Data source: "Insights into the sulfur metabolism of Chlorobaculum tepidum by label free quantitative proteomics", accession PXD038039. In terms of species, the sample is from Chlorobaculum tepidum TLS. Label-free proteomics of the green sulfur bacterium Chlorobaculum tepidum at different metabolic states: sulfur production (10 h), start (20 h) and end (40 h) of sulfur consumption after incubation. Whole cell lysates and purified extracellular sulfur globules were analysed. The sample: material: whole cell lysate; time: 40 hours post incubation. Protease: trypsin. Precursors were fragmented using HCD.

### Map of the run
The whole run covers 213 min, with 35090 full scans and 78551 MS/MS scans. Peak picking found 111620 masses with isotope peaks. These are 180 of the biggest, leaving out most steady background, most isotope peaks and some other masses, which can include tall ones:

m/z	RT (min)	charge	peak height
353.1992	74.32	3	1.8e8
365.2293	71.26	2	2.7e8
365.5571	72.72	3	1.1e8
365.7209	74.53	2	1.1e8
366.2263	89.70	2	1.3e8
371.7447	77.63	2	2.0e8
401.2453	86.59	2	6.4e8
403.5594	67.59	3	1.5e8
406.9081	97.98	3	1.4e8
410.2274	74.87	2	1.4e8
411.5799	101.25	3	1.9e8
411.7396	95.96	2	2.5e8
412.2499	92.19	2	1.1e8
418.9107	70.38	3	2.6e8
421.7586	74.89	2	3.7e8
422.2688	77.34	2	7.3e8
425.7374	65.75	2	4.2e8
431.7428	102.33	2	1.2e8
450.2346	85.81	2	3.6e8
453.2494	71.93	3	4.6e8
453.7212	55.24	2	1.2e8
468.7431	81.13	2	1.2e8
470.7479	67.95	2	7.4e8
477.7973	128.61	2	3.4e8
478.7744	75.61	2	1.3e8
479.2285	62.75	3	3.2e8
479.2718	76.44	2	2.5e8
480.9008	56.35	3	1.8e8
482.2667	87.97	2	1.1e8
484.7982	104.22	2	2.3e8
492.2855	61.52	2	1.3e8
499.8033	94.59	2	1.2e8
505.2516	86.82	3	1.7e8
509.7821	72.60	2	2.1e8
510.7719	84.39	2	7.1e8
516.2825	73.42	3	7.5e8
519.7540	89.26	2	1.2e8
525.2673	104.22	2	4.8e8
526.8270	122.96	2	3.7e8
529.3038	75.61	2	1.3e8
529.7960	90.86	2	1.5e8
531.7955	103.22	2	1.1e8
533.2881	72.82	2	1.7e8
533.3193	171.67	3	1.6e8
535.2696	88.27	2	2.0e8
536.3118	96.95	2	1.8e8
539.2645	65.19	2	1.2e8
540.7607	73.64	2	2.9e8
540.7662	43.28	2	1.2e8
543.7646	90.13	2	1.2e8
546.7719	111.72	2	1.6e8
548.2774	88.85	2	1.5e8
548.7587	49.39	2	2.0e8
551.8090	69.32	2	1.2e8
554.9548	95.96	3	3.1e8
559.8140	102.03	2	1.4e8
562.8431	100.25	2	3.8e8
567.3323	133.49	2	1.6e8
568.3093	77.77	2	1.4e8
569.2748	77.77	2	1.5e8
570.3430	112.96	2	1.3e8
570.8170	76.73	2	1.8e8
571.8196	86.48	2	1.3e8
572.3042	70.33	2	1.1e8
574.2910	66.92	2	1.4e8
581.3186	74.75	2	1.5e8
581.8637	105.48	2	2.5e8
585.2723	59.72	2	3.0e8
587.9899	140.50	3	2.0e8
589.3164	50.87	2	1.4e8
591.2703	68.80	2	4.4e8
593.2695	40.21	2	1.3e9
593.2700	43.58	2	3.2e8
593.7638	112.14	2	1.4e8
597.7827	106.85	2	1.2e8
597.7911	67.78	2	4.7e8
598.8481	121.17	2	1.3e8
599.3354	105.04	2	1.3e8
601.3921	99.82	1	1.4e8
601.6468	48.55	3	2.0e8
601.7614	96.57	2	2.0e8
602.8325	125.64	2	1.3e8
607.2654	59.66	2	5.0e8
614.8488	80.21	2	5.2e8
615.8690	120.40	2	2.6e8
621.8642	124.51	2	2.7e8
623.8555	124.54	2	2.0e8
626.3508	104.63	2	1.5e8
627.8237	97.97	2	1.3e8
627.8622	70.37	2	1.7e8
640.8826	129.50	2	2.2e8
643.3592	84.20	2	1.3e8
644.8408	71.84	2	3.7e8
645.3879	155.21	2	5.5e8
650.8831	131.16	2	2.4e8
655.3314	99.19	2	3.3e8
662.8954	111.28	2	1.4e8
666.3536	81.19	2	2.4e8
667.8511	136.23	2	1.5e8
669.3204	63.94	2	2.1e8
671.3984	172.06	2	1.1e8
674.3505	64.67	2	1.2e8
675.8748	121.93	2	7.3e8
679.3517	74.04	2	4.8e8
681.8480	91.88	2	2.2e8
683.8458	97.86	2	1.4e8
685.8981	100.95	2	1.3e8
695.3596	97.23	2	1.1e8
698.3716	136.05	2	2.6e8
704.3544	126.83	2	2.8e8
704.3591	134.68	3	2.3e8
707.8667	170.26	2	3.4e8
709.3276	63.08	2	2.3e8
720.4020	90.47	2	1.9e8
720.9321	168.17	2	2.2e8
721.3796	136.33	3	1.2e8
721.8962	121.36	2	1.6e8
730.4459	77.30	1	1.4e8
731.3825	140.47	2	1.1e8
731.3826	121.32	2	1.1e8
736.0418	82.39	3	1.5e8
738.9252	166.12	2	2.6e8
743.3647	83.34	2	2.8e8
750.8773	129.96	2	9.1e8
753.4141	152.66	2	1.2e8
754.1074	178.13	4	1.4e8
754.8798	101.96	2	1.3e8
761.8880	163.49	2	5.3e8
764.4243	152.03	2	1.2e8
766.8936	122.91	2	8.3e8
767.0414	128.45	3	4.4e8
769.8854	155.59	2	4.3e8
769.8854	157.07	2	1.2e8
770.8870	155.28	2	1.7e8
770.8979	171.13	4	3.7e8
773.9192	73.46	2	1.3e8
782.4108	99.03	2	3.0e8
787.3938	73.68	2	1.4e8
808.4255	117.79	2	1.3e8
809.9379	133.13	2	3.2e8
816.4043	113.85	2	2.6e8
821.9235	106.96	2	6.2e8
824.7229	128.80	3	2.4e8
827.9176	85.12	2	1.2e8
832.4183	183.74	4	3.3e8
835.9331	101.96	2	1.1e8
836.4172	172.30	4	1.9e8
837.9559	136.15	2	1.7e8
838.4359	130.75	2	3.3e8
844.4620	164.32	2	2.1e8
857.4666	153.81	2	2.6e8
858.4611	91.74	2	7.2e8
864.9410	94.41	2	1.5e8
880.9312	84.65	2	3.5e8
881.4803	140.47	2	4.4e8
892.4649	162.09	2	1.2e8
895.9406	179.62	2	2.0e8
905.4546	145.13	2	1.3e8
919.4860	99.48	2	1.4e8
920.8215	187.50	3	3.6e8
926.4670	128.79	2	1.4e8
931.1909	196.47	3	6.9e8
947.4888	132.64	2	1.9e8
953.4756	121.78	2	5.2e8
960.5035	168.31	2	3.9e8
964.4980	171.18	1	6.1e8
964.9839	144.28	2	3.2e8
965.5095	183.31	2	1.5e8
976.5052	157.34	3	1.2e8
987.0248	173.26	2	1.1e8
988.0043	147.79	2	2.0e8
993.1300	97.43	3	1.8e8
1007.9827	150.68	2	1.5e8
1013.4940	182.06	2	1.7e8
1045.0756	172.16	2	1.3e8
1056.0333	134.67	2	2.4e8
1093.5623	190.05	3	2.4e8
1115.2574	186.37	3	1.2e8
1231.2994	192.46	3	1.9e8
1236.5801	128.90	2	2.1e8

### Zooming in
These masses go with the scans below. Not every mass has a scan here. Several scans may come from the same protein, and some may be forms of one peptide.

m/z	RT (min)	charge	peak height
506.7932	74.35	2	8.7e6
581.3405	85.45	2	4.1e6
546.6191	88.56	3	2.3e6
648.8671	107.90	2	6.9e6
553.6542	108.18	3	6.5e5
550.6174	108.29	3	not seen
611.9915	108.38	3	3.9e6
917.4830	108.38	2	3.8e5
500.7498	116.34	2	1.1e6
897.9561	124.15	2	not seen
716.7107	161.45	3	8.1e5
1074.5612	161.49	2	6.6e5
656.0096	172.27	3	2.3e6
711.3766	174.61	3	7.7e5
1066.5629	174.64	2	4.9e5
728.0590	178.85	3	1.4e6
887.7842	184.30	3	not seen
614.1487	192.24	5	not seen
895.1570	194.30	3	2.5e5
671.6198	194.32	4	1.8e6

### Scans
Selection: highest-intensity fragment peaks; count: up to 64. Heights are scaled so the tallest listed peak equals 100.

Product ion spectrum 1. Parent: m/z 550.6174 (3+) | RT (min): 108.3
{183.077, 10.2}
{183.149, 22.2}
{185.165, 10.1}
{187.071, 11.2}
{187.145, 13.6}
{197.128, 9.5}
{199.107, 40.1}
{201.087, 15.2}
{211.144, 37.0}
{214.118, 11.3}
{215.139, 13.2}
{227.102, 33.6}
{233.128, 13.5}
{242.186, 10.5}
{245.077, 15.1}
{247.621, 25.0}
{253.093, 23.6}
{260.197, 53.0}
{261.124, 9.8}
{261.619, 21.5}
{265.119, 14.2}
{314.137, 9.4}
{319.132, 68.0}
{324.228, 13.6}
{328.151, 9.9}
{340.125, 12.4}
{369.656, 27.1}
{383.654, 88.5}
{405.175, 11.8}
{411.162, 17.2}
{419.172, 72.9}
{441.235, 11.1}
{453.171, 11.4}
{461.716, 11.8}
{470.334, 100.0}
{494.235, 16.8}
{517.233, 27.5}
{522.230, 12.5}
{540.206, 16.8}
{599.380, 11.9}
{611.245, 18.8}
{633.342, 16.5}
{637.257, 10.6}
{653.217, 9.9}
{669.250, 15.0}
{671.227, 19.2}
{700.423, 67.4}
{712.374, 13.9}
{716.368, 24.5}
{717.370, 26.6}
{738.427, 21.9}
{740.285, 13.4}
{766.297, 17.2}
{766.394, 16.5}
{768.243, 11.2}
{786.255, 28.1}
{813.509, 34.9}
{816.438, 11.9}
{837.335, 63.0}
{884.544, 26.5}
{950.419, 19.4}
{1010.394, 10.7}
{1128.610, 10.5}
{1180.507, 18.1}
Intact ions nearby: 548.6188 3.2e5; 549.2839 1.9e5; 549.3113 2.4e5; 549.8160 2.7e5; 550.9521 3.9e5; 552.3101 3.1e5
Peptide call: PESAHDEAITEPLLK 99%
Labelled peaks:
{183.077, 10.2} (EA-H2O internal)
{183.149, 22.2} (PL-CO internal)
{185.165, 10.1} (n/a)
{187.071, 11.2} (n/a)
{187.145, 13.6} (y3²⁺)
{197.128, 9.5} (IT-H2O internal)
{199.107, 40.1} (a2)
{201.087, 15.2} (EA internal)
{211.144, 37.0} (PL internal)
{214.118, 11.3} (n/a)
{215.139, 13.2} (IT internal)
{227.102, 33.6} (b2)
{233.128, 13.5} (n/a)
{242.186, 10.5} (y2-H2O)
{245.077, 15.1} (DE internal)
{247.621, 25.0} (n/a)
{253.093, 23.6} (HD internal)
{260.197, 53.0} (y2)
{261.124, 9.8} (n/a)
{261.619, 21.5} (b5²⁺)
{265.119, 14.2} (n/a)
{314.137, 9.4} (b3)
{319.132, 68.0} (b6²⁺)
{324.228, 13.6} (PLL internal)
{328.151, 9.9} (TEP internal)
{340.125, 12.4} (n/a)
{369.656, 27.1} (n/a)
{383.654, 88.5} (b7²⁺)
{405.175, 11.8} (n/a)
{411.162, 17.2} (SAHD internal)
{419.172, 72.9} (b8²⁺)
{441.235, 11.1} (ITEP internal)
{453.171, 11.4} (AHDE internal)
{461.716, 11.8} (n/a)
{470.334, 100.0} (y4)
{494.235, 16.8} (a5)
{517.233, 27.5} (b10-H2O²⁺)
{522.230, 12.5} (b5)
{540.206, 16.8} (n/a)
{599.380, 11.9} (y5)
{611.245, 18.8} (n/a)
{633.342, 16.5} (y11²⁺)
{637.257, 10.6} (b6)
{653.217, 9.9} (n/a)
{669.250, 15.0} (n/a)
{671.227, 19.2} (n/a)
{700.423, 67.4} (y6)
{712.374, 13.9} (y13²⁺)
{716.368, 24.5} (n/a)
{717.370, 26.6} (n/a)
{738.427, 21.9} (n/a)
{740.285, 13.4} (n/a)
{766.297, 17.2} (b7)
{766.394, 16.5} (n/a)
{768.243, 11.2} (n/a)
{786.255, 28.1} (n/a)
{813.509, 34.9} (y7)
{816.438, 11.9} (n/a)
{837.335, 63.0} (b8)
{884.544, 26.5} (y8)
{950.419, 19.4} (b9)
{1010.394, 10.7} (n/a)
{1128.610, 10.5} (y10)
{1180.507, 18.1} (b11)

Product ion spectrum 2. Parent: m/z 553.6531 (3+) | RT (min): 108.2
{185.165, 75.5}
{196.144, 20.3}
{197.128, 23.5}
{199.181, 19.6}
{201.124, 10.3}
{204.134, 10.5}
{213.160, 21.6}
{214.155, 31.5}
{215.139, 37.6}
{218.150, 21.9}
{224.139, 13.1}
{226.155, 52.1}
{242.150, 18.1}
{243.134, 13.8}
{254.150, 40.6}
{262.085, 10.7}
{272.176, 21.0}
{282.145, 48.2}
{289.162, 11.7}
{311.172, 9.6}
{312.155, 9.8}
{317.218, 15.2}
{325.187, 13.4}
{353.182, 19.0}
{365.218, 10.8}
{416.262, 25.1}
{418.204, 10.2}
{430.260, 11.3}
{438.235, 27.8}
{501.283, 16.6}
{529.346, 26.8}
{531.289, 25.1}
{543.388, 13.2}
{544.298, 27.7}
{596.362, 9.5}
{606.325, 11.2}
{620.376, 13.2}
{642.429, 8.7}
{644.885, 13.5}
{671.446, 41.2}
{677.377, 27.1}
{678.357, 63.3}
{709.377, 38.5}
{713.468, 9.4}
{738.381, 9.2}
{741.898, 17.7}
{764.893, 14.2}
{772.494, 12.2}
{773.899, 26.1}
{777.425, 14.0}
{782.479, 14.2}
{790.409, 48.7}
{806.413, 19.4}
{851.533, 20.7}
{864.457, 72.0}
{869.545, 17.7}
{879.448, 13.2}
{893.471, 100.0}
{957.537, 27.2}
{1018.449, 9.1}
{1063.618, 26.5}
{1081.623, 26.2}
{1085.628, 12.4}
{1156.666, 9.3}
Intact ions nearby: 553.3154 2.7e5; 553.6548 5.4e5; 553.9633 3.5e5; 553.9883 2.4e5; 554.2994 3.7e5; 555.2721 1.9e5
Peptide call: EGIAPKPD[-18.0106]PTGALLVAK 80%
Labelled peaks:
{185.165, 75.5} (n/a)
{196.144, 20.3} (n/a)
{197.128, 23.5} (n/a)
{199.181, 19.6} (n/a)
{201.124, 10.3} (y2-NH3)
{204.134, 10.5} (n/a)
{213.160, 21.6} (n/a)
{214.155, 31.5} (n/a)
{215.139, 37.6} (n/a)
{218.150, 21.9} (y2)
{224.139, 13.1} (n/a)
{226.155, 52.1} (n/a)
{242.150, 18.1} (GIA internal)
{243.134, 13.8} (n/a)
{254.150, 40.6} (n/a)
{262.085, 10.7} (n/a)
{272.176, 21.0} (n/a)
{282.145, 48.2} (b3-H2O)
{289.162, 11.7} (n/a)
{311.172, 9.6} (n/a)
{312.155, 9.8} (n/a)
{317.218, 15.2} (y3)
{325.187, 13.4} (n/a)
{353.182, 19.0} (b4-H2O)
{365.218, 10.8} (n/a)
{416.262, 25.1} (n/a)
{418.204, 10.2} (n/a)
{430.260, 11.3} (n/a)
{438.235, 27.8} (n/a)
{501.283, 16.6} (n/a)
{529.346, 26.8} (n/a)
{531.289, 25.1} (n/a)
{543.388, 13.2} (y5)
{544.298, 27.7} (n/a)
{596.362, 9.5} (y12²⁺)
{606.325, 11.2} (b13-H2O²⁺)
{620.376, 13.2} (n/a)
{642.429, 8.7} (n/a)
{644.885, 13.5} (y13²⁺)
{671.446, 41.2} (y7)
{677.377, 27.1} (n/a)
{678.357, 63.3} (n/a)
{709.377, 38.5} (n/a)
{713.468, 9.4} (n/a)
{738.381, 9.2} (n/a)
{741.898, 17.7} (n/a)
{764.893, 14.2} (n/a)
{772.494, 12.2} (y8)
{773.899, 26.1} (n/a)
{777.425, 14.0} (n/a)
{782.479, 14.2} (n/a)
{790.409, 48.7} (b8)
{806.413, 19.4} (n/a)
{851.533, 20.7} (y9-H2O)
{864.457, 72.0} (n/a)
{869.545, 17.7} (y9)
{879.448, 13.2} (n/a)
{893.471, 100.0} (n/a)
{957.537, 27.2} (n/a)
{1018.449, 9.1} (n/a)
{1063.618, 26.5} (y11)
{1081.623, 26.2} (n/a)
{1085.628, 12.4} (n/a)
{1156.666, 9.3} (n/a)

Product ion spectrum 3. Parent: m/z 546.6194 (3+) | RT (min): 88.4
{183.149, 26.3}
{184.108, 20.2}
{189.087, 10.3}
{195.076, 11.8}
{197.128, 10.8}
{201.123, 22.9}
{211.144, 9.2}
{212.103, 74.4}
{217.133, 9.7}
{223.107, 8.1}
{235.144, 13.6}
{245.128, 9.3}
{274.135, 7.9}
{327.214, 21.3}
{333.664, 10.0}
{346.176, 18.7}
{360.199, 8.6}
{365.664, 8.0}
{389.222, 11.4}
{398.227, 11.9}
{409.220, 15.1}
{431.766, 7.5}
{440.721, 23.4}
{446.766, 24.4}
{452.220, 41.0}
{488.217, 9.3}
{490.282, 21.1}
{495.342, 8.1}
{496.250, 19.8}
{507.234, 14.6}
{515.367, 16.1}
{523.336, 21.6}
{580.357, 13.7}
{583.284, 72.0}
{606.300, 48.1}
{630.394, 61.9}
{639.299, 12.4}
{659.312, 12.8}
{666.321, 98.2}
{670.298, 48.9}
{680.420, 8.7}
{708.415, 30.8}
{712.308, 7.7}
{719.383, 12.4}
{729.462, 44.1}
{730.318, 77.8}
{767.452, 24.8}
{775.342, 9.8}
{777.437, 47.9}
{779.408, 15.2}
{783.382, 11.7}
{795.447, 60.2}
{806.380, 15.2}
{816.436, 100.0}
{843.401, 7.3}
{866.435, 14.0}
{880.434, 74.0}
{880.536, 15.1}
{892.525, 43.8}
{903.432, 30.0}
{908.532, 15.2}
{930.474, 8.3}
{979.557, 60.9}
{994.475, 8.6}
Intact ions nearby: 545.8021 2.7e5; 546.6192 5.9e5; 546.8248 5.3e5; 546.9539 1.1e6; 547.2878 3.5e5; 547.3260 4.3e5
Peptide call: GLRPVGQSIM[+15.9949]SSSFR 99%
Labelled peaks:
{183.149, 26.3} (n/a)
{184.108, 20.2} (n/a)
{189.087, 10.3} (n/a)
{195.076, 11.8} (n/a)
{197.128, 10.8} (n/a)
{201.123, 22.9} (n/a)
{211.144, 9.2} (n/a)
{212.103, 74.4} (n/a)
{217.133, 9.7} (n/a)
{223.107, 8.1} (n/a)
{235.144, 13.6} (n/a)
{245.128, 9.3} (n/a)
{274.135, 7.9} (n/a)
{327.214, 21.3} (b3)
{333.664, 10.0} (y6-CH4SO²⁺)
{346.176, 18.7} (n/a)
{360.199, 8.6} (n/a)
{365.664, 8.0} (y6²⁺)
{389.222, 11.4} (b8-H2O²⁺)
{398.227, 11.9} (b8²⁺)
{409.220, 15.1} (y3)
{431.766, 7.5} (n/a)
{440.721, 23.4} (n/a)
{446.766, 24.4} (n/a)
{452.220, 41.0} (n/a)
{488.217, 9.3} (n/a)
{490.282, 21.1} (n/a)
{495.342, 8.1} (a5)
{496.250, 19.8} (y4)
{507.234, 14.6} (n/a)
{515.367, 16.1} (n/a)
{523.336, 21.6} (b5)
{580.357, 13.7} (b6)
{583.284, 72.0} (y5)
{606.300, 48.1} (n/a)
{630.394, 61.9} (n/a)
{639.299, 12.4} (n/a)
{659.312, 12.8} (n/a)
{666.321, 98.2} (y6-CH4SO)
{670.298, 48.9} (n/a)
{680.420, 8.7} (a7)
{708.415, 30.8} (b7)
{712.308, 7.7} (y6-H2O)
{719.383, 12.4} (n/a)
{729.462, 44.1} (n/a)
{730.318, 77.8} (y6)
{767.452, 24.8} (a8)
{775.342, 9.8} (n/a)
{777.437, 47.9} (b8-H2O)
{779.408, 15.2} (y7-CH4SO)
{783.382, 11.7} (n/a)
{795.447, 60.2} (b8)
{806.380, 15.2} (n/a)
{816.436, 100.0} (n/a)
{843.401, 7.3} (y7)
{866.435, 14.0} (y8-CH4SO)
{880.434, 74.0} (n/a)
{880.536, 15.1} (a9)
{892.525, 43.8} (n/a)
{903.432, 30.0} (n/a)
{908.532, 15.2} (b9)
{930.474, 8.3} (n/a)
{979.557, 60.9} (n/a)
{994.475, 8.6} (n/a)

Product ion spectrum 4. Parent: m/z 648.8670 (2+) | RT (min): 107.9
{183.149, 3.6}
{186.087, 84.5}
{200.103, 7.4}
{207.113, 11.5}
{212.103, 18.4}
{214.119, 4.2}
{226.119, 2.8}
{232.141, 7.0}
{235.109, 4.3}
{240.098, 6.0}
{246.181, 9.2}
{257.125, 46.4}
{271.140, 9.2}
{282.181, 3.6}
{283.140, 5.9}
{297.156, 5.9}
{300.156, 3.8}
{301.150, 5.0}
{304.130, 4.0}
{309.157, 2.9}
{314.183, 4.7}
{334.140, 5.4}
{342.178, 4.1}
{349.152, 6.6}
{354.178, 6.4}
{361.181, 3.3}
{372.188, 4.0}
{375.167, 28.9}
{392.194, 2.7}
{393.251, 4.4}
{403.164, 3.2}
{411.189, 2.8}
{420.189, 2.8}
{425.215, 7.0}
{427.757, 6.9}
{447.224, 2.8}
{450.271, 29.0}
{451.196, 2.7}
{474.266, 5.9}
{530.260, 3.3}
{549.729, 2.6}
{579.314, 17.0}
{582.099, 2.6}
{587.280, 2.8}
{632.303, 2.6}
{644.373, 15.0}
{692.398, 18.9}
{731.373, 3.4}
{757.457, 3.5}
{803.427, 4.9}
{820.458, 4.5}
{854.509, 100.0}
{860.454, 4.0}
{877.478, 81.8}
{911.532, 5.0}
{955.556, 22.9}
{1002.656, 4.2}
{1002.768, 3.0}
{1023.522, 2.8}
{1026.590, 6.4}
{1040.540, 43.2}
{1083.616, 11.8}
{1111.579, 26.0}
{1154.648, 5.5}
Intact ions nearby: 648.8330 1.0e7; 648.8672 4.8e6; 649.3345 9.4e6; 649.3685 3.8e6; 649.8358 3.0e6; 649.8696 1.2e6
Peptide call: AAAGATPIAVIEGR 99%
Labelled peaks:
{183.149, 3.6} (n/a)
{186.087, 84.5} (n/a)
{200.103, 7.4} (AAG internal)
{207.113, 11.5} (n/a)
{212.103, 18.4} (n/a)
{214.119, 4.2} (b3)
{226.119, 2.8} (n/a)
{232.141, 7.0} (y2)
{235.109, 4.3} (n/a)
{240.098, 6.0} (n/a)
{246.181, 9.2} (n/a)
{257.125, 46.4} (n/a)
{271.140, 9.2} (b4)
{282.181, 3.6} (PIA internal)
{283.140, 5.9} (n/a)
{297.156, 5.9} (n/a)
{300.156, 3.8} (IEG internal)
{301.150, 5.0} (AGAT internal)
{304.130, 4.0} (n/a)
{309.157, 2.9} (n/a)
{314.183, 4.7} (a5)
{334.140, 5.4} (n/a)
{342.178, 4.1} (b5)
{349.152, 6.6} (n/a)
{354.178, 6.4} (n/a)
{361.181, 3.3} (y3)
{372.188, 4.0} (n/a)
{375.167, 28.9} (n/a)
{392.194, 2.7} (n/a)
{393.251, 4.4} (n/a)
{403.164, 3.2} (n/a)
{411.189, 2.8} (n/a)
{420.189, 2.8} (n/a)
{425.215, 7.0} (b6-H2O)
{427.757, 6.9} (y8²⁺)
{447.224, 2.8} (n/a)
{450.271, 29.0} (n/a)
{451.196, 2.7} (n/a)
{474.266, 5.9} (y4)
{530.260, 3.3} (n/a)
{549.729, 2.6} (n/a)
{579.314, 17.0} (n/a)
{582.099, 2.6} (n/a)
{587.280, 2.8} (n/a)
{632.303, 2.6} (n/a)
{644.373, 15.0} (y6)
{692.398, 18.9} (n/a)
{731.373, 3.4} (n/a)
{757.457, 3.5} (y7)
{803.427, 4.9} (n/a)
{820.458, 4.5} (n/a)
{854.509, 100.0} (y8)
{860.454, 4.0} (n/a)
{877.478, 81.8} (n/a)
{911.532, 5.0} (n/a)
{955.556, 22.9} (y9)
{1002.656, 4.2} (n/a)
{1002.768, 3.0} (n/a)
{1023.522, 2.8} (n/a)
{1026.590, 6.4} (y10)
{1040.540, 43.2} (n/a)
{1083.616, 11.8} (y11)
{1111.579, 26.0} (n/a)
{1154.648, 5.5} (y12)
Further peaks fit a co-eluting peptide: ANAYGQLEGFVK [z=2] - 186.087 b2, 246.181 y2, 257.125 b3, 393.251 y3, 420.189 b4, 450.271 y4, 579.314 y5, 692.398 y6, 820.458 y7, 877.478 y8, 1040.540 y9, 1111.579 y10

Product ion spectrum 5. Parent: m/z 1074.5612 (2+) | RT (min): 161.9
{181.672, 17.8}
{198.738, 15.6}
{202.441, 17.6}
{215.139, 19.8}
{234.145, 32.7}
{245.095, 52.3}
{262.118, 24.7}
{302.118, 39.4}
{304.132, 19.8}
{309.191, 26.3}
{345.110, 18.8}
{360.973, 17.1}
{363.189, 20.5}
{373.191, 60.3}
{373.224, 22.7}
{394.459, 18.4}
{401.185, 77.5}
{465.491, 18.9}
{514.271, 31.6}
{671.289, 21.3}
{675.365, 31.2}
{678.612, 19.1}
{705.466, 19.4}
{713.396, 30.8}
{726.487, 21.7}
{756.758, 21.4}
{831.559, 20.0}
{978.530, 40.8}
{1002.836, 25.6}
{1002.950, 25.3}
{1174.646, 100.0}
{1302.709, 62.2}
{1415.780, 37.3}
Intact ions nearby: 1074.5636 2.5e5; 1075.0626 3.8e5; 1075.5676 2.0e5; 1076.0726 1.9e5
Peptide call: GGFAPM[+15.9949]GVIGAPVGFVNVVESK 90%
Labelled peaks:
{181.672, 17.8} (n/a)
{198.738, 15.6} (n/a)
{202.441, 17.6} (n/a)
{215.139, 19.8} (n/a)
{234.145, 32.7} (y2)
{245.095, 52.3} (n/a)
{262.118, 24.7} (b3)
{302.118, 39.4} (PM[+15.9949]G internal)
{304.132, 19.8} (M[+15.9949]GV internal)
{309.191, 26.3} (n/a)
{345.110, 18.8} (n/a)
{360.973, 17.1} (n/a)
{363.189, 20.5} (y3)
{373.191, 60.3} (n/a)
{373.224, 22.7} (n/a)
{394.459, 18.4} (n/a)
{401.185, 77.5} (PM[+15.9949]GV internal)
{465.491, 18.9} (n/a)
{514.271, 31.6} (PM[+15.9949]GVI internal)
{671.289, 21.3} (n/a)
{675.365, 31.2} (y6)
{678.612, 19.1} (n/a)
{705.466, 19.4} (n/a)
{713.396, 30.8} (n/a)
{726.487, 21.7} (n/a)
{756.758, 21.4} (n/a)
{831.559, 20.0} (n/a)
{978.530, 40.8} (y9)
{1002.836, 25.6} (n/a)
{1002.950, 25.3} (n/a)
{1174.646, 100.0} (y11)
{1302.709, 62.2} (y13)
{1415.780, 37.3} (y14)

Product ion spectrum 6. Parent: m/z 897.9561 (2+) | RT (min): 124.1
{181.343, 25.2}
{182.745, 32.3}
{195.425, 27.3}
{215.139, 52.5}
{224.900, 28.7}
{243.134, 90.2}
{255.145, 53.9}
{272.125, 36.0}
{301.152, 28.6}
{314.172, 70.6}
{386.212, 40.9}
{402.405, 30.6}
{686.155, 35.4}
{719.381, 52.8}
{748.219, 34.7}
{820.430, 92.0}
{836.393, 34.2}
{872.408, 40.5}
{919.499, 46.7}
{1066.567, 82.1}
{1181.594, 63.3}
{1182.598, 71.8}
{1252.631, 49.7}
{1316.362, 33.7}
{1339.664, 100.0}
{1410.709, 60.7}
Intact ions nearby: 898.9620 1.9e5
Peptide call: IEAAASADFVTAVYNPR 99%
Labelled peaks:
{181.343, 25.2} (n/a)
{182.745, 32.3} (n/a)
{195.425, 27.3} (n/a)
{215.139, 52.5} (a2)
{224.900, 28.7} (n/a)
{243.134, 90.2} (b2)
{255.145, 53.9} (y2-NH3)
{272.125, 36.0} (EAA internal)
{301.152, 28.6} (AAAS internal)
{314.172, 70.6} (b3)
{386.212, 40.9} (y3)
{402.405, 30.6} (n/a)
{686.155, 35.4} (n/a)
{719.381, 52.8} (y6)
{748.219, 34.7} (n/a)
{820.430, 92.0} (y7)
{836.393, 34.2} (n/a)
{872.408, 40.5} (n/a)
{919.499, 46.7} (y8)
{1066.567, 82.1} (y9)
{1181.594, 63.3} (y10)
{1182.598, 71.8} (y10+i)
{1252.631, 49.7} (y11)
{1316.362, 33.7} (n/a)
{1339.664, 100.0} (y12)
{1410.709, 60.7} (y13)

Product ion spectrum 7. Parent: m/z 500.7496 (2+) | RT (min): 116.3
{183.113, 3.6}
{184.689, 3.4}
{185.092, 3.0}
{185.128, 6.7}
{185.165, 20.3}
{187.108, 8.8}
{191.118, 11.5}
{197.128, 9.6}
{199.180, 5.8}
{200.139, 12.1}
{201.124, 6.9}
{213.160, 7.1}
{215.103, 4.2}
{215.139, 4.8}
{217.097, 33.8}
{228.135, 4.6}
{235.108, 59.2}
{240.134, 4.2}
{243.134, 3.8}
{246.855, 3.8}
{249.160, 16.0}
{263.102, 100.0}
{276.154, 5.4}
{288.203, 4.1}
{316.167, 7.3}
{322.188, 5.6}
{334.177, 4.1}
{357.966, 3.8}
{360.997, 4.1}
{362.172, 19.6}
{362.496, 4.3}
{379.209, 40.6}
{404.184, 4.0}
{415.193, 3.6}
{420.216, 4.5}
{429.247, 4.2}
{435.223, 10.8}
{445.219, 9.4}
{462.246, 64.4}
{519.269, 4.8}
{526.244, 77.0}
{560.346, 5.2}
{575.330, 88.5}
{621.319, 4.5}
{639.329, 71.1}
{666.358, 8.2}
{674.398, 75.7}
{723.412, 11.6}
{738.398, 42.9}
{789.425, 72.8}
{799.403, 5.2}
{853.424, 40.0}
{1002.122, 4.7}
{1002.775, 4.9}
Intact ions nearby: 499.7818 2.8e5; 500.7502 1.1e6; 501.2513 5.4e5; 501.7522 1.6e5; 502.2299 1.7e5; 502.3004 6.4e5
Peptide call: FDVIM[+15.9949]GFR 99%
Labelled peaks:
{183.113, 3.6} (n/a)
{184.689, 3.4} (n/a)
{185.092, 3.0} (n/a)
{185.128, 6.7} (n/a)
{185.165, 20.3} (VI-CO internal)
{187.108, 8.8} (DV-CO internal)
{191.118, 11.5} (n/a)
{197.128, 9.6} (n/a)
{199.180, 5.8} (n/a)
{200.139, 12.1} (n/a)
{201.124, 6.9} (n/a)
{213.160, 7.1} (VI internal)
{215.103, 4.2} (DV internal)
{215.139, 4.8} (n/a)
{217.097, 33.8} (n/a)
{228.135, 4.6} (n/a)
{235.108, 59.2} (a2)
{240.134, 4.2} (n/a)
{243.134, 3.8} (n/a)
{246.855, 3.8} (n/a)
{249.160, 16.0} (n/a)
{263.102, 100.0} (b2)
{276.154, 5.4} (n/a)
{288.203, 4.1} (n/a)
{316.167, 7.3} (n/a)
{322.188, 5.6} (y2)
{334.177, 4.1} (a3)
{357.966, 3.8} (n/a)
{360.997, 4.1} (n/a)
{362.172, 19.6} (b3)
{362.496, 4.3} (n/a)
{379.209, 40.6} (y3)
{404.184, 4.0} (n/a)
{415.193, 3.6} (n/a)
{420.216, 4.5} (n/a)
{429.247, 4.2} (n/a)
{435.223, 10.8} (n/a)
{445.219, 9.4} (n/a)
{462.246, 64.4} (y4-CH4SO)
{519.269, 4.8} (n/a)
{526.244, 77.0} (y4)
{560.346, 5.2} (n/a)
{575.330, 88.5} (y5-CH4SO)
{621.319, 4.5} (n/a)
{639.329, 71.1} (y5)
{666.358, 8.2} (n/a)
{674.398, 75.7} (y6-CH4SO)
{723.412, 11.6} (n/a)
{738.398, 42.9} (y6)
{789.425, 72.8} (y7-CH4SO)
{799.403, 5.2} (n/a)
{853.424, 40.0} (y7)
{1002.122, 4.7} (n/a)
{1002.775, 4.9} (n/a)

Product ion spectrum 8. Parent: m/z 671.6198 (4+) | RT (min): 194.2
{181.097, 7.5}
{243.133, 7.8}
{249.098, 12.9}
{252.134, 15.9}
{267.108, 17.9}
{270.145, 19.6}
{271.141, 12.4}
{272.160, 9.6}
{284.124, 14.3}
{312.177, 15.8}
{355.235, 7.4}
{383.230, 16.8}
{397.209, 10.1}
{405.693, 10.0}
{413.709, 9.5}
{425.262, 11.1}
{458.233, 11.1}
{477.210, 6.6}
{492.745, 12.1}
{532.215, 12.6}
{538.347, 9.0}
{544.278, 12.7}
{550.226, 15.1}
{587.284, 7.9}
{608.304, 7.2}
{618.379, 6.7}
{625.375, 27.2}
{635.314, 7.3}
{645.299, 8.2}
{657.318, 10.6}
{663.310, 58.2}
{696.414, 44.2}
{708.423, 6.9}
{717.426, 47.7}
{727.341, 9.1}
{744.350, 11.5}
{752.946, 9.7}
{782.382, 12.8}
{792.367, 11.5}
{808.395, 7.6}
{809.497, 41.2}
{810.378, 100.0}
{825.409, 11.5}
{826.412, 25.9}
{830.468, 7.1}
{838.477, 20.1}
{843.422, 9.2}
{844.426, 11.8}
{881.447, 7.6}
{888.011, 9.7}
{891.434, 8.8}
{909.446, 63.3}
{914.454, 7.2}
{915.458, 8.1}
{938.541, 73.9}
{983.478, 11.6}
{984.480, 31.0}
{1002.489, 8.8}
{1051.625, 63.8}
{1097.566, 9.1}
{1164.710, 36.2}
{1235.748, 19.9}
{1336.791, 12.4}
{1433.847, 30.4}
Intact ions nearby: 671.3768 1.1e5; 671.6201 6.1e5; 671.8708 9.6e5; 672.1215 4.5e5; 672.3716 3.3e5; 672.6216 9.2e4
Peptide call: EHPDALFVVGNAPTALLELASLLHR 99%
Labelled peaks:
{181.097, 7.5} (n/a)
{243.133, 7.8} (LE internal)
{249.098, 12.9} (b2-H2O)
{252.134, 15.9} (APT-H2O internal)
{267.108, 17.9} (b2)
{270.145, 19.6} (APT internal)
{271.141, 12.4} (VGN internal)
{272.160, 9.6} (LAS internal)
{284.124, 14.3} (PDA internal)
{312.177, 15.8} (y2)
{355.235, 7.4} (n/a)
{383.230, 16.8} (PTAL internal)
{397.209, 10.1} (PDAL internal)
{405.693, 10.0} (b7²⁺)
{413.709, 9.5} (n/a)
{425.262, 11.1} (y3)
{458.233, 11.1} (n/a)
{477.210, 6.6} (n/a)
{492.745, 12.1} (n/a)
{532.215, 12.6} (b5-H2O)
{538.347, 9.0} (y4)
{544.278, 12.7} (PDALF internal)
{550.226, 15.1} (b5)
{587.284, 7.9} (n/a)
{608.304, 7.2} (n/a)
{618.379, 6.7} (y11²⁺)
{625.375, 27.2} (y5)
{635.314, 7.3} (a6)
{645.299, 8.2} (b6-H2O)
{657.318, 10.6} (n/a)
{663.310, 58.2} (b6)
{696.414, 44.2} (y6)
{708.423, 6.9} (y13-H2O²⁺)
{717.426, 47.7} (y13²⁺)
{727.341, 9.1} (n/a)
{744.350, 11.5} (n/a)
{752.946, 9.7} (y14²⁺)
{782.382, 12.8} (a7)
{792.367, 11.5} (b7-H2O)
{808.395, 7.6} (n/a)
{809.497, 41.2} (y7)
{810.378, 100.0} (b7)
{825.409, 11.5} (n/a)
{826.412, 25.9} (n/a)
{830.468, 7.1} (n/a)
{838.477, 20.1} (y16²⁺)
{843.422, 9.2} (n/a)
{844.426, 11.8} (n/a)
{881.447, 7.6} (a8)
{888.011, 9.7} (y17²⁺)
{891.434, 8.8} (b8-H2O)
{909.446, 63.3} (b8)
{914.454, 7.2} (n/a)
{915.458, 8.1} (n/a)
{938.541, 73.9} (y8)
{983.478, 11.6} (n/a)
{984.480, 31.0} (n/a)
{1002.489, 8.8} (n/a)
{1051.625, 63.8} (y9)
{1097.566, 9.1} (n/a)
{1164.710, 36.2} (y10)
{1235.748, 19.9} (y11)
{1336.791, 12.4} (y12)
{1433.847, 30.4} (y13)

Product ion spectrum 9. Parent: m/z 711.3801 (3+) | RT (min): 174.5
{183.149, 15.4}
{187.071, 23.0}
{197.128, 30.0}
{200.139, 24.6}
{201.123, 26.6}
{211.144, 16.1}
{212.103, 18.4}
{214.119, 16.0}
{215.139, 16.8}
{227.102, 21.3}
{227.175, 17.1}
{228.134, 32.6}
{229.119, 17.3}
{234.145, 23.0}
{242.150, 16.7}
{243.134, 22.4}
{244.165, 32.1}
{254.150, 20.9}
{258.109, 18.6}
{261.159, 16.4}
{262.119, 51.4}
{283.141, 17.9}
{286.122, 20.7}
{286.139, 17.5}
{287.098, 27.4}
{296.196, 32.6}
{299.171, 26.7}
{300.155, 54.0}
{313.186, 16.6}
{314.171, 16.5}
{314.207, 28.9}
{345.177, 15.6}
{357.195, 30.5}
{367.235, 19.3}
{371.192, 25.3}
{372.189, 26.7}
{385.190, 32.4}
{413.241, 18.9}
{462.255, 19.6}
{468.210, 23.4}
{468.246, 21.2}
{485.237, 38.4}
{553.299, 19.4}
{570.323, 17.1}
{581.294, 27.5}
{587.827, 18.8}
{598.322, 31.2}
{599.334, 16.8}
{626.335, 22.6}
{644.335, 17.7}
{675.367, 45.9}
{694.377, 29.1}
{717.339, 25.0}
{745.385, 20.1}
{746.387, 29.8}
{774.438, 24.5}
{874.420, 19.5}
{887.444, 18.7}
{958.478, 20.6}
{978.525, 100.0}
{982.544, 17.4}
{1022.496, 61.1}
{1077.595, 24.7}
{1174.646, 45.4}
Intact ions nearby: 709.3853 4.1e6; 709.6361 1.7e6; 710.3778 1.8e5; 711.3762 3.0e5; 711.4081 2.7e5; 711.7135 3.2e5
Relative to scan 5, the neutral mass is about 15.99 Da lighter. Shared peaks include scan 5's b3, y2, y6, y9 and y11.
Peptide call: GGFAPMGVIGAPVGFVNVVESK 90%
Labelled peaks:
{183.149, 15.4} (n/a)
{187.071, 23.0} (n/a)
{197.128, 30.0} (n/a)
{200.139, 24.6} (n/a)
{201.123, 26.6} (n/a)
{211.144, 16.1} (n/a)
{212.103, 18.4} (n/a)
{214.119, 16.0} (n/a)
{215.139, 16.8} (n/a)
{227.102, 21.3} (n/a)
{227.175, 17.1} (n/a)
{228.134, 32.6} (n/a)
{229.119, 17.3} (n/a)
{234.145, 23.0} (y2)
{242.150, 16.7} (IGA internal)
{243.134, 22.4} (n/a)
{244.165, 32.1} (n/a)
{254.150, 20.9} (PVG internal)
{258.109, 18.6} (n/a)
{261.159, 16.4} (n/a)
{262.119, 51.4} (b3)
{283.141, 17.9} (n/a)
{286.122, 20.7} (PMG internal)
{286.139, 17.5} (n/a)
{287.098, 27.4} (n/a)
{296.196, 32.6} (n/a)
{299.171, 26.7} (n/a)
{300.155, 54.0} (n/a)
{313.186, 16.6} (VNV internal)
{314.171, 16.5} (n/a)
{314.207, 28.9} (n/a)
{345.177, 15.6} (y3-H2O)
{357.195, 30.5} (n/a)
{367.235, 19.3} (n/a)
{371.192, 25.3} (n/a)
{372.189, 26.7} (n/a)
{385.190, 32.4} (PMGV internal)
{413.241, 18.9} (n/a)
{462.255, 19.6} (y4)
{468.210, 23.4} (n/a)
{468.246, 21.2} (n/a)
{485.237, 38.4} (n/a)
{553.299, 19.4} (n/a)
{570.323, 17.1} (n/a)
{581.294, 27.5} (n/a)
{587.827, 18.8} (y11²⁺)
{598.322, 31.2} (n/a)
{599.334, 16.8} (n/a)
{626.335, 22.6} (n/a)
{644.335, 17.7} (n/a)
{675.367, 45.9} (y6)
{694.377, 29.1} (n/a)
{717.339, 25.0} (b8)
{745.385, 20.1} (n/a)
{746.387, 29.8} (n/a)
{774.438, 24.5} (y7)
{874.420, 19.5} (n/a)
{887.444, 18.7} (b10)
{958.478, 20.6} (b11)
{978.525, 100.0} (y9)
{982.544, 17.4} (n/a)
{1022.496, 61.1} (n/a)
{1077.595, 24.7} (y10)
{1174.646, 45.4} (y11)

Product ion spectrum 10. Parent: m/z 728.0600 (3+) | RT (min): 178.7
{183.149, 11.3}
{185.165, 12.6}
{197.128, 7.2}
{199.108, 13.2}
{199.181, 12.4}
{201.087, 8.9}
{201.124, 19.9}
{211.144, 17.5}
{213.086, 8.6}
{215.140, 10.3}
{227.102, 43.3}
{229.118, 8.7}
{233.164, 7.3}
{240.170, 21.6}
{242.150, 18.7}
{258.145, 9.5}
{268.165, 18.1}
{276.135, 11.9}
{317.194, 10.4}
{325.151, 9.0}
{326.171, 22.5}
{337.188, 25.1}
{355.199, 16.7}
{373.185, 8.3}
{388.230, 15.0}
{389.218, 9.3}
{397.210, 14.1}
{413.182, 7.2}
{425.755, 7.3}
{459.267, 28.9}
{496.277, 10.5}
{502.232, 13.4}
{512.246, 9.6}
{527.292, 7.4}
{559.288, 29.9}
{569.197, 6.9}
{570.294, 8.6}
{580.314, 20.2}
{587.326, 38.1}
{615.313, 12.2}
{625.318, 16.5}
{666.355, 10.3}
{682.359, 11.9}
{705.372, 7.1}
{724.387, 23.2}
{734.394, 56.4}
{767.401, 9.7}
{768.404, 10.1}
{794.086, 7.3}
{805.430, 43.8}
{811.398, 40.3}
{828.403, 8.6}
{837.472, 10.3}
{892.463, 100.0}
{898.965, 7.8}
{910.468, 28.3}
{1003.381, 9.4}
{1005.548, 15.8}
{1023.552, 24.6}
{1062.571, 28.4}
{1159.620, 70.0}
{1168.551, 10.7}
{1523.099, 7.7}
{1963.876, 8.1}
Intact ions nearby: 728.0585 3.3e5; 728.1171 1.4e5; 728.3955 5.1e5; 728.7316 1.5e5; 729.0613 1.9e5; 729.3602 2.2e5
Peptide call: WPEVAVEVLPGISAFQAAAAR 99%
Labelled peaks:
{183.149, 11.3} (LP-CO internal)
{185.165, 12.6} (n/a)
{197.128, 7.2} (n/a)
{199.108, 13.2} (PE-CO internal)
{199.181, 12.4} (n/a)
{201.087, 8.9} (n/a)
{201.124, 19.9} (IS internal)
{211.144, 17.5} (LP internal)
{213.086, 8.6} (n/a)
{215.140, 10.3} (n/a)
{227.102, 43.3} (PE internal)
{229.118, 8.7} (EV internal)
{233.164, 7.3} (n/a)
{240.170, 21.6} (n/a)
{242.150, 18.7} (n/a)
{258.145, 9.5} (GIS internal)
{268.165, 18.1} (LPG internal)
{276.135, 11.9} (FQ internal)
{317.194, 10.4} (y3)
{325.151, 9.0} (n/a)
{326.171, 22.5} (PEV internal)
{337.188, 25.1} (n/a)
{355.199, 16.7} (PGIS internal)
{373.185, 8.3} (n/a)
{388.230, 15.0} (y4)
{389.218, 9.3} (n/a)
{397.210, 14.1} (PEVA internal)
{413.182, 7.2} (b3)
{425.755, 7.3} (n/a)
{459.267, 28.9} (y5)
{496.277, 10.5} (PEVAV internal)
{502.232, 13.4} (n/a)
{512.246, 9.6} (b4)
{527.292, 7.4} (n/a)
{559.288, 29.9} (n/a)
{569.197, 6.9} (n/a)
{570.294, 8.6} (y6-NH3)
{580.314, 20.2} (y12²⁺)
{587.326, 38.1} (y6)
{615.313, 12.2} (n/a)
{625.318, 16.5} (PEVAVE internal)
{666.355, 10.3} (n/a)
{682.359, 11.9} (b6)
{705.372, 7.1} (n/a)
{724.387, 23.2} (n/a)
{734.394, 56.4} (y7)
{767.401, 9.7} (n/a)
{768.404, 10.1} (n/a)
{794.086, 7.3} (n/a)
{805.430, 43.8} (y8)
{811.398, 40.3} (b7)
{828.403, 8.6} (n/a)
{837.472, 10.3} (n/a)
{892.463, 100.0} (y9)
{898.965, 7.8} (n/a)
{910.468, 28.3} (b8)
{1003.381, 9.4} (n/a)
{1005.548, 15.8} (y10)
{1023.552, 24.6} (b9)
{1062.571, 28.4} (y11)
{1159.620, 70.0} (y12)
{1168.551, 10.7} (n/a)
{1523.099, 7.7} (n/a)
{1963.876, 8.1} (n/a)

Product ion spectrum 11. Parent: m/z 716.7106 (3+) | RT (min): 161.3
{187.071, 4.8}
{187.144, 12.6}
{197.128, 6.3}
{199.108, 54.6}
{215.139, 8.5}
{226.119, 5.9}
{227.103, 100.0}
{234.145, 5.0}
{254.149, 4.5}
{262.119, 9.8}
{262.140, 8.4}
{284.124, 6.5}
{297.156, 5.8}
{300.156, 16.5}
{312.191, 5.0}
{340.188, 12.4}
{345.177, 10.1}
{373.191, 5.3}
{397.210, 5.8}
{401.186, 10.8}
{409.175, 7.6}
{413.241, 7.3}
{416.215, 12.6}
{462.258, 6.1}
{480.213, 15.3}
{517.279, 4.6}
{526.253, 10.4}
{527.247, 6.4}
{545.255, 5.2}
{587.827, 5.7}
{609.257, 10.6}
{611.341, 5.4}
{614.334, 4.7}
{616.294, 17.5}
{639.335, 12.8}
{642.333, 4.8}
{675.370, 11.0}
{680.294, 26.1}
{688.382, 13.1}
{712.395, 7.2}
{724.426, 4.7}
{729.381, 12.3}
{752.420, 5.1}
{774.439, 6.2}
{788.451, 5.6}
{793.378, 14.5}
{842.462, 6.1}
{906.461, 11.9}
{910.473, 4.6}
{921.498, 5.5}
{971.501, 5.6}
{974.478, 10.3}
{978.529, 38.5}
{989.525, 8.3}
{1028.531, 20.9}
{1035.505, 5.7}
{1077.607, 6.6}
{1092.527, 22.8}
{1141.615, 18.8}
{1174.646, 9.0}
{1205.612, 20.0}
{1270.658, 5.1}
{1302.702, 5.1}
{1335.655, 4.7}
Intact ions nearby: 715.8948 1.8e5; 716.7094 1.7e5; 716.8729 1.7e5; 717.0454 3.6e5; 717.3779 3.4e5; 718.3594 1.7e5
Same neutral mass as scan 5, at another charge. Recurring here: that scan's b3, y2, y6, y9, y11 and y13.
Peptide call: GGFAPM[+15.9949]GVIGAPVGFVNVVESK 90%
Labelled peaks:
{187.071, 4.8} (n/a)
{187.144, 12.6} (n/a)
{197.128, 6.3} (n/a)
{199.108, 54.6} (n/a)
{215.139, 8.5} (n/a)
{226.119, 5.9} (n/a)
{227.103, 100.0} (n/a)
{234.145, 5.0} (y2)
{254.149, 4.5} (n/a)
{262.119, 9.8} (b3)
{262.140, 8.4} (n/a)
{284.124, 6.5} (n/a)
{297.156, 5.8} (n/a)
{300.156, 16.5} (n/a)
{312.191, 5.0} (n/a)
{340.188, 12.4} (n/a)
{345.177, 10.1} (y3-H2O)
{373.191, 5.3} (n/a)
{397.210, 5.8} (n/a)
{401.186, 10.8} (n/a)
{409.175, 7.6} (n/a)
{413.241, 7.3} (n/a)
{416.215, 12.6} (n/a)
{462.258, 6.1} (y4)
{480.213, 15.3} (n/a)
{517.279, 4.6} (n/a)
{526.253, 10.4} (n/a)
{527.247, 6.4} (n/a)
{545.255, 5.2} (n/a)
{587.827, 5.7} (y11²⁺)
{609.257, 10.6} (n/a)
{611.341, 5.4} (n/a)
{614.334, 4.7} (y12-H2O²⁺)
{616.294, 17.5} (n/a)
{639.335, 12.8} (n/a)
{642.333, 4.8} (n/a)
{675.370, 11.0} (y6)
{680.294, 26.1} (n/a)
{688.382, 13.1} (n/a)
{712.395, 7.2} (n/a)
{724.426, 4.7} (n/a)
{729.381, 12.3} (n/a)
{752.420, 5.1} (n/a)
{774.439, 6.2} (y7)
{788.451, 5.6} (n/a)
{793.378, 14.5} (n/a)
{842.462, 6.1} (n/a)
{906.461, 11.9} (n/a)
{910.473, 4.6} (b11-CH4SO)
{921.498, 5.5} (y8)
{971.501, 5.6} (n/a)
{974.478, 10.3} (b11)
{978.529, 38.5} (y9)
{989.525, 8.3} (n/a)
{1028.531, 20.9} (n/a)
{1035.505, 5.7} (n/a)
{1077.607, 6.6} (y10)
{1092.527, 22.8} (n/a)
{1141.615, 18.8} (n/a)
{1174.646, 9.0} (y11)
{1205.612, 20.0} (n/a)
{1270.658, 5.1} (n/a)
{1302.702, 5.1} (y13)
{1335.655, 4.7} (n/a)

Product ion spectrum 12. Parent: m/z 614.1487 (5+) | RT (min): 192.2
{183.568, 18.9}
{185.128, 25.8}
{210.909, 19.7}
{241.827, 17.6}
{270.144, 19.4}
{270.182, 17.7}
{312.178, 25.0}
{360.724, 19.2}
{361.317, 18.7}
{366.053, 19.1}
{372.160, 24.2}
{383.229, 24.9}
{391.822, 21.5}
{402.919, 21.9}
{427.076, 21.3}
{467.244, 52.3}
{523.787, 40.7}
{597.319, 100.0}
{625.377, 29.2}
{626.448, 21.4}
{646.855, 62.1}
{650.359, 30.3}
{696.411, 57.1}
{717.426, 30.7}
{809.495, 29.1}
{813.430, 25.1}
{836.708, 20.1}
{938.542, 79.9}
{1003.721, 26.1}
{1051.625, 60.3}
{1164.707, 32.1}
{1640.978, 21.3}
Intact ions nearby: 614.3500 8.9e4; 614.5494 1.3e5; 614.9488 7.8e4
Compared with scan 8, this peptide measures about 383.26 Da heavier. The peaks in common include scan 8's y2, y5, y6, y7, y8, y9, y10 and y13²⁺. Moved by the same mass, divided by the ion's charge: scan 8's b2 to 650.359 (b6 here), b7²⁺ to 597.319 (b11²⁺ here).
Peptide call: LAAKEHPDALFVVGNAPTALLELASLLHR 99%
Labelled peaks:
{183.568, 18.9} (n/a)
{185.128, 25.8} (b2)
{210.909, 19.7} (n/a)
{241.827, 17.6} (n/a)
{270.144, 19.4} (APT internal)
{270.182, 17.7} (n/a)
{312.178, 25.0} (y2)
{360.724, 19.2} (n/a)
{361.317, 18.7} (n/a)
{366.053, 19.1} (n/a)
{372.160, 24.2} (n/a)
{383.229, 24.9} (PTAL internal)
{391.822, 21.5} (n/a)
{402.919, 21.9} (n/a)
{427.076, 21.3} (n/a)
{467.244, 52.3} (b9²⁺)
{523.787, 40.7} (b10²⁺)
{597.319, 100.0} (b11²⁺)
{625.377, 29.2} (y5)
{626.448, 21.4} (n/a)
{646.855, 62.1} (b12²⁺)
{650.359, 30.3} (b6)
{696.411, 57.1} (y6)
{717.426, 30.7} (y13²⁺)
{809.495, 29.1} (y7)
{813.430, 25.1} (n/a)
{836.708, 20.1} (n/a)
{938.542, 79.9} (y8)
{1003.721, 26.1} (n/a)
{1051.625, 60.3} (y9)
{1164.707, 32.1} (y10)
{1640.978, 21.3} (n/a)

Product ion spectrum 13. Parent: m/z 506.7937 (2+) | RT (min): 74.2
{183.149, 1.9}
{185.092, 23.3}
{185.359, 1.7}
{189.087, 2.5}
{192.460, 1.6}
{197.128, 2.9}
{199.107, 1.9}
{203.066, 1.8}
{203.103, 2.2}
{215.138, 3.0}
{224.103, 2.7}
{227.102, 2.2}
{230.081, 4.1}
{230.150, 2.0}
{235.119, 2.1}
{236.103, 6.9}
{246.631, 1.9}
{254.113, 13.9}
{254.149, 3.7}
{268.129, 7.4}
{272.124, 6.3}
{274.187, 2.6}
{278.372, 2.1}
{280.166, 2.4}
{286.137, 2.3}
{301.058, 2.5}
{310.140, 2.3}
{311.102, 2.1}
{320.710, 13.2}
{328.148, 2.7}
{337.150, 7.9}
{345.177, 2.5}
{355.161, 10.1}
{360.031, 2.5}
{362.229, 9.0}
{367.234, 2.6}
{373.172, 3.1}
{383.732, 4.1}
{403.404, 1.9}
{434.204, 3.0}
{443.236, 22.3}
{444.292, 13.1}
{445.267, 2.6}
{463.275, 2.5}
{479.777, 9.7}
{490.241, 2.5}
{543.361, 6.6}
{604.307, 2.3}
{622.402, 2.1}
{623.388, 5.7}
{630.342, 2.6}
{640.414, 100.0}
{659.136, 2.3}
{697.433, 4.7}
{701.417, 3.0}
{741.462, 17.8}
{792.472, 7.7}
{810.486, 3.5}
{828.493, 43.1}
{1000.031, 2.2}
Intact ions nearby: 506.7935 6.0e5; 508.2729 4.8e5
Peptide call: SPSTPVGIVR 99%
Labelled peaks:
{183.149, 1.9} (n/a)
{185.092, 23.3} (b2)
{185.359, 1.7} (n/a)
{189.087, 2.5} (ST internal)
{192.460, 1.6} (n/a)
{197.128, 2.9} (PV internal)
{199.107, 1.9} (TP internal)
{203.066, 1.8} (n/a)
{203.103, 2.2} (n/a)
{215.138, 3.0} (n/a)
{224.103, 2.7} (n/a)
{227.102, 2.2} (n/a)
{230.081, 4.1} (n/a)
{230.150, 2.0} (n/a)
{235.119, 2.1} (n/a)
{236.103, 6.9} (n/a)
{246.631, 1.9} (n/a)
{254.113, 13.9} (b3-H2O)
{254.149, 3.7} (PVG internal)
{268.129, 7.4} (PST-H2O internal)
{272.124, 6.3} (b3)
{274.187, 2.6} (y2)
{278.372, 2.1} (n/a)
{280.166, 2.4} (n/a)
{286.137, 2.3} (PST internal)
{301.058, 2.5} (n/a)
{310.140, 2.3} (n/a)
{311.102, 2.1} (n/a)
{320.710, 13.2} (y6²⁺)
{328.148, 2.7} (n/a)
{337.150, 7.9} (n/a)
{345.177, 2.5} (a4)
{355.161, 10.1} (b4-H2O)
{360.031, 2.5} (n/a)
{362.229, 9.0} (y7-H2O²⁺)
{367.234, 2.6} (PVGI internal)
{373.172, 3.1} (b4)
{383.732, 4.1} (n/a)
{403.404, 1.9} (n/a)
{434.204, 3.0} (n/a)
{443.236, 22.3} (n/a)
{444.292, 13.1} (y4)
{445.267, 2.6} (n/a)
{463.275, 2.5} (y9²⁺)
{479.777, 9.7} (n/a)
{490.241, 2.5} (n/a)
{543.361, 6.6} (y5)
{604.307, 2.3} (n/a)
{622.402, 2.1} (n/a)
{623.388, 5.7} (y6-NH3)
{630.342, 2.6} (n/a)
{640.414, 100.0} (y6)
{659.136, 2.3} (n/a)
{697.433, 4.7} (n/a)
{701.417, 3.0} (n/a)
{741.462, 17.8} (y7)
{792.472, 7.7} (n/a)
{810.486, 3.5} (y8-H2O)
{828.493, 43.1} (y8)
{1000.031, 2.2} (n/a)

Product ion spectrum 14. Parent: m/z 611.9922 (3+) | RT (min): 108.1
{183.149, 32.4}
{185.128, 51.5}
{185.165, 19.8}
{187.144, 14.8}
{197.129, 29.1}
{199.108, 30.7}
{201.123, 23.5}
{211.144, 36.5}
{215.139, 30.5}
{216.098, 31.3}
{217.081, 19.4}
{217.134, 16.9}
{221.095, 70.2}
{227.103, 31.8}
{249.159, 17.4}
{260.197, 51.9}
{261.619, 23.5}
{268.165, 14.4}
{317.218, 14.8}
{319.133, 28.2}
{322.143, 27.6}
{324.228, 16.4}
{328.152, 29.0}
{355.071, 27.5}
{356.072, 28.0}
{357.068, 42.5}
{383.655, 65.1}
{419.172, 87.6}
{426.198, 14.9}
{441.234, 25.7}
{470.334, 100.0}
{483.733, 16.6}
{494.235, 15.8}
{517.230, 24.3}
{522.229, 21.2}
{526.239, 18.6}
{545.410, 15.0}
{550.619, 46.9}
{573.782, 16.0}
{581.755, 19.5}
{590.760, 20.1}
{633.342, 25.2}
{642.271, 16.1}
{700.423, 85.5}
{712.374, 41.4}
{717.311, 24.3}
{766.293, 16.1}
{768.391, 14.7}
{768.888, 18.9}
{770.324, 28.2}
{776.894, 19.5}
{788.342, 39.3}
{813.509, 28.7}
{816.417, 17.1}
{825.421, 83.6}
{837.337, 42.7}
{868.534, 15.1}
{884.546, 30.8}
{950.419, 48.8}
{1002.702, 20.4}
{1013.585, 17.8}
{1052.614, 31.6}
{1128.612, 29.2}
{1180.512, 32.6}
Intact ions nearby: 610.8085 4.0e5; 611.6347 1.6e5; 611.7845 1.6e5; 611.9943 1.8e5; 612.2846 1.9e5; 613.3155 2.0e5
Relative to scan 1, the neutral mass is about 184.12 Da heavier. Shared peaks include scan 1's y3²⁺, y4, y6, y7, y8, y10, y11²⁺ and y13²⁺. Shifted by that mass: that scan's b7 to 950.419 (b9 here).
Peptide call: ALPESAHDEAITEPLLK 99%
Labelled peaks:
{183.149, 32.4} (n/a)
{185.128, 51.5} (b2)
{185.165, 19.8} (n/a)
{187.144, 14.8} (y3²⁺)
{197.129, 29.1} (n/a)
{199.108, 30.7} (n/a)
{201.123, 23.5} (n/a)
{211.144, 36.5} (n/a)
{215.139, 30.5} (n/a)
{216.098, 31.3} (n/a)
{217.081, 19.4} (n/a)
{217.134, 16.9} (n/a)
{221.095, 70.2} (n/a)
{227.103, 31.8} (n/a)
{249.159, 17.4} (n/a)
{260.197, 51.9} (y2)
{261.619, 23.5} (n/a)
{268.165, 14.4} (n/a)
{317.218, 14.8} (n/a)
{319.133, 28.2} (n/a)
{322.143, 27.6} (n/a)
{324.228, 16.4} (PLL internal)
{328.152, 29.0} (TEP internal)
{355.071, 27.5} (n/a)
{356.072, 28.0} (n/a)
{357.068, 42.5} (n/a)
{383.655, 65.1} (n/a)
{419.172, 87.6} (n/a)
{426.198, 14.9} (n/a)
{441.234, 25.7} (ITEP internal)
{470.334, 100.0} (y4)
{483.733, 16.6} (n/a)
{494.235, 15.8} (n/a)
{517.230, 24.3} (n/a)
{522.229, 21.2} (PESAH internal)
{526.239, 18.6} (n/a)
{545.410, 15.0} (n/a)
{550.619, 46.9} (y15³⁺)
{573.782, 16.0} (n/a)
{581.755, 19.5} (n/a)
{590.760, 20.1} (n/a)
{633.342, 25.2} (y11²⁺)
{642.271, 16.1} (n/a)
{700.423, 85.5} (y6)
{712.374, 41.4} (y13²⁺)
{717.311, 24.3} (n/a)
{766.293, 16.1} (n/a)
{768.391, 14.7} (n/a)
{768.888, 18.9} (n/a)
{770.324, 28.2} (n/a)
{776.894, 19.5} (y14²⁺)
{788.342, 39.3} (n/a)
{813.509, 28.7} (y7)
{816.417, 17.1} (y15-H2O²⁺)
{825.421, 83.6} (y15²⁺)
{837.337, 42.7} (n/a)
{868.534, 15.1} (n/a)
{884.546, 30.8} (y8)
{950.419, 48.8} (b9)
{1002.702, 20.4} (n/a)
{1013.585, 17.8} (y9)
{1052.614, 31.6} (n/a)
{1128.612, 29.2} (y10)
{1180.512, 32.6} (n/a)

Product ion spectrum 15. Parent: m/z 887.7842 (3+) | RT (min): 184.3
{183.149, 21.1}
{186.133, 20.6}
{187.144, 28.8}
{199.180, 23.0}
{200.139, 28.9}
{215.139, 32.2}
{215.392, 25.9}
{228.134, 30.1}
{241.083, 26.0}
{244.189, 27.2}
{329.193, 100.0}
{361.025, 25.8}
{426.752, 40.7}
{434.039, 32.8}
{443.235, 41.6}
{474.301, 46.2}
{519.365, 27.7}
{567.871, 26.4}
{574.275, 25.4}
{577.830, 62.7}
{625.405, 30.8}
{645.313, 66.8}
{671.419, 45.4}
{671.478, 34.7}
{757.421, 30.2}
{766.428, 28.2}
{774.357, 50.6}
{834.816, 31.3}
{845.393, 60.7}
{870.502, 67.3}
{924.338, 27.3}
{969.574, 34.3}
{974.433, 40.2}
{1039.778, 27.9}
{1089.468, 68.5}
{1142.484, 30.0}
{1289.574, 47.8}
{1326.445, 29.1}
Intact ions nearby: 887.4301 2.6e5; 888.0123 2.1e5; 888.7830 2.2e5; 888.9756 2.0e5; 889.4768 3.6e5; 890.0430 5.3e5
Peptide call: KGGSAIAATIVNAAFSLDEAEAMNPGR 99%
Labelled peaks:
{183.149, 21.1} (n/a)
{186.133, 20.6} (n/a)
{187.144, 28.8} (TI-CO internal)
{199.180, 23.0} (n/a)
{200.139, 28.9} (n/a)
{215.139, 32.2} (TI internal)
{215.392, 25.9} (n/a)
{228.134, 30.1} (n/a)
{241.083, 26.0} (n/a)
{244.189, 27.2} (n/a)
{329.193, 100.0} (y3)
{361.025, 25.8} (n/a)
{426.752, 40.7} (b10-H2O²⁺)
{434.039, 32.8} (n/a)
{443.235, 41.6} (y4)
{474.301, 46.2} (n/a)
{519.365, 27.7} (n/a)
{567.871, 26.4} (n/a)
{574.275, 25.4} (y5)
{577.830, 62.7} (b13²⁺)
{625.405, 30.8} (n/a)
{645.313, 66.8} (y6)
{671.419, 45.4} (n/a)
{671.478, 34.7} (n/a)
{757.421, 30.2} (b9)
{766.428, 28.2} (n/a)
{774.357, 50.6} (y7)
{834.816, 31.3} (n/a)
{845.393, 60.7} (y8)
{870.502, 67.3} (b10)
{924.338, 27.3} (n/a)
{969.574, 34.3} (b11)
{974.433, 40.2} (y9)
{1039.778, 27.9} (n/a)
{1089.468, 68.5} (y10)
{1142.484, 30.0} (n/a)
{1289.574, 47.8} (y12)
{1326.445, 29.1} (n/a)

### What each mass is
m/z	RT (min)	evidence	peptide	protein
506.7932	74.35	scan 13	SPSTPVGIVR	cbiCH
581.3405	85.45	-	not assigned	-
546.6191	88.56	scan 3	GLRPVGQSIM[+15.9949]SSSFR	cbiCH
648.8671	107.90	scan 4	AAAGATPIAVIEGR	cbiCH
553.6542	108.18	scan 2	EGIAPKPD[-18.0106]PTGALLVAK (uncertain)	gph, if the peptide is right
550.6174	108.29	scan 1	PESAHDEAITEPLLK	gph
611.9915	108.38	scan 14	ALPESAHDEAITEPLLK	gph
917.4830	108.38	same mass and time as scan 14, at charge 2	ALPESAHDEAITEPLLK	gph
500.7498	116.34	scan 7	FDVIM[+15.9949]GFR	gph
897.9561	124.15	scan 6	IEAAASADFVTAVYNPR	cbiCH
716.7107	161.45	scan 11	GGFAPM[+15.9949]GVIGAPVGFVNVVESK	cbiCH
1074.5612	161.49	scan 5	GGFAPM[+15.9949]GVIGAPVGFVNVVESK	cbiCH
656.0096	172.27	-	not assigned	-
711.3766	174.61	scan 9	GGFAPMGVIGAPVGFVNVVESK	cbiCH
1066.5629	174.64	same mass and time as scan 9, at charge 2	GGFAPMGVIGAPVGFVNVVESK	cbiCH
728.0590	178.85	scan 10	WPEVAVEVLPGISAFQAAAAR	cbiCH
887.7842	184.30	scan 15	KGGSAIAATIVNAAFSLDEAEAMNPGR	cbiCH
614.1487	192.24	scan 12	LAAKEHPDALFVVGNAPTALLELASLLHR	cbiCH
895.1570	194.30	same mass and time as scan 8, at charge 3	EHPDALFVVGNAPTALLELASLLHR	cbiCH
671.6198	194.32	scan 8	EHPDALFVVGNAPTALLELASLLHR	cbiCH

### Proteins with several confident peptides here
- Scans 1, 7 and 14: 3 peptides of phosphoglycolate phosphatase (gph, Q8KE05). These scans cover residues 64-80 and 138-145 of its 225 residues. Scan 2 may belong here too.
- Scans 3, 4, 5, 6, 8, 9, 10, 11, 12, 13 and 15: 9 peptides of Precorrin-3B C17-methyltransferase/precorrin-8X methylmutase (cbiCH, Q8KFE0). These scans cover residues 114-134, 162-178, 198-207, 262-276, 382-432 and 437-477 of its 479 residues.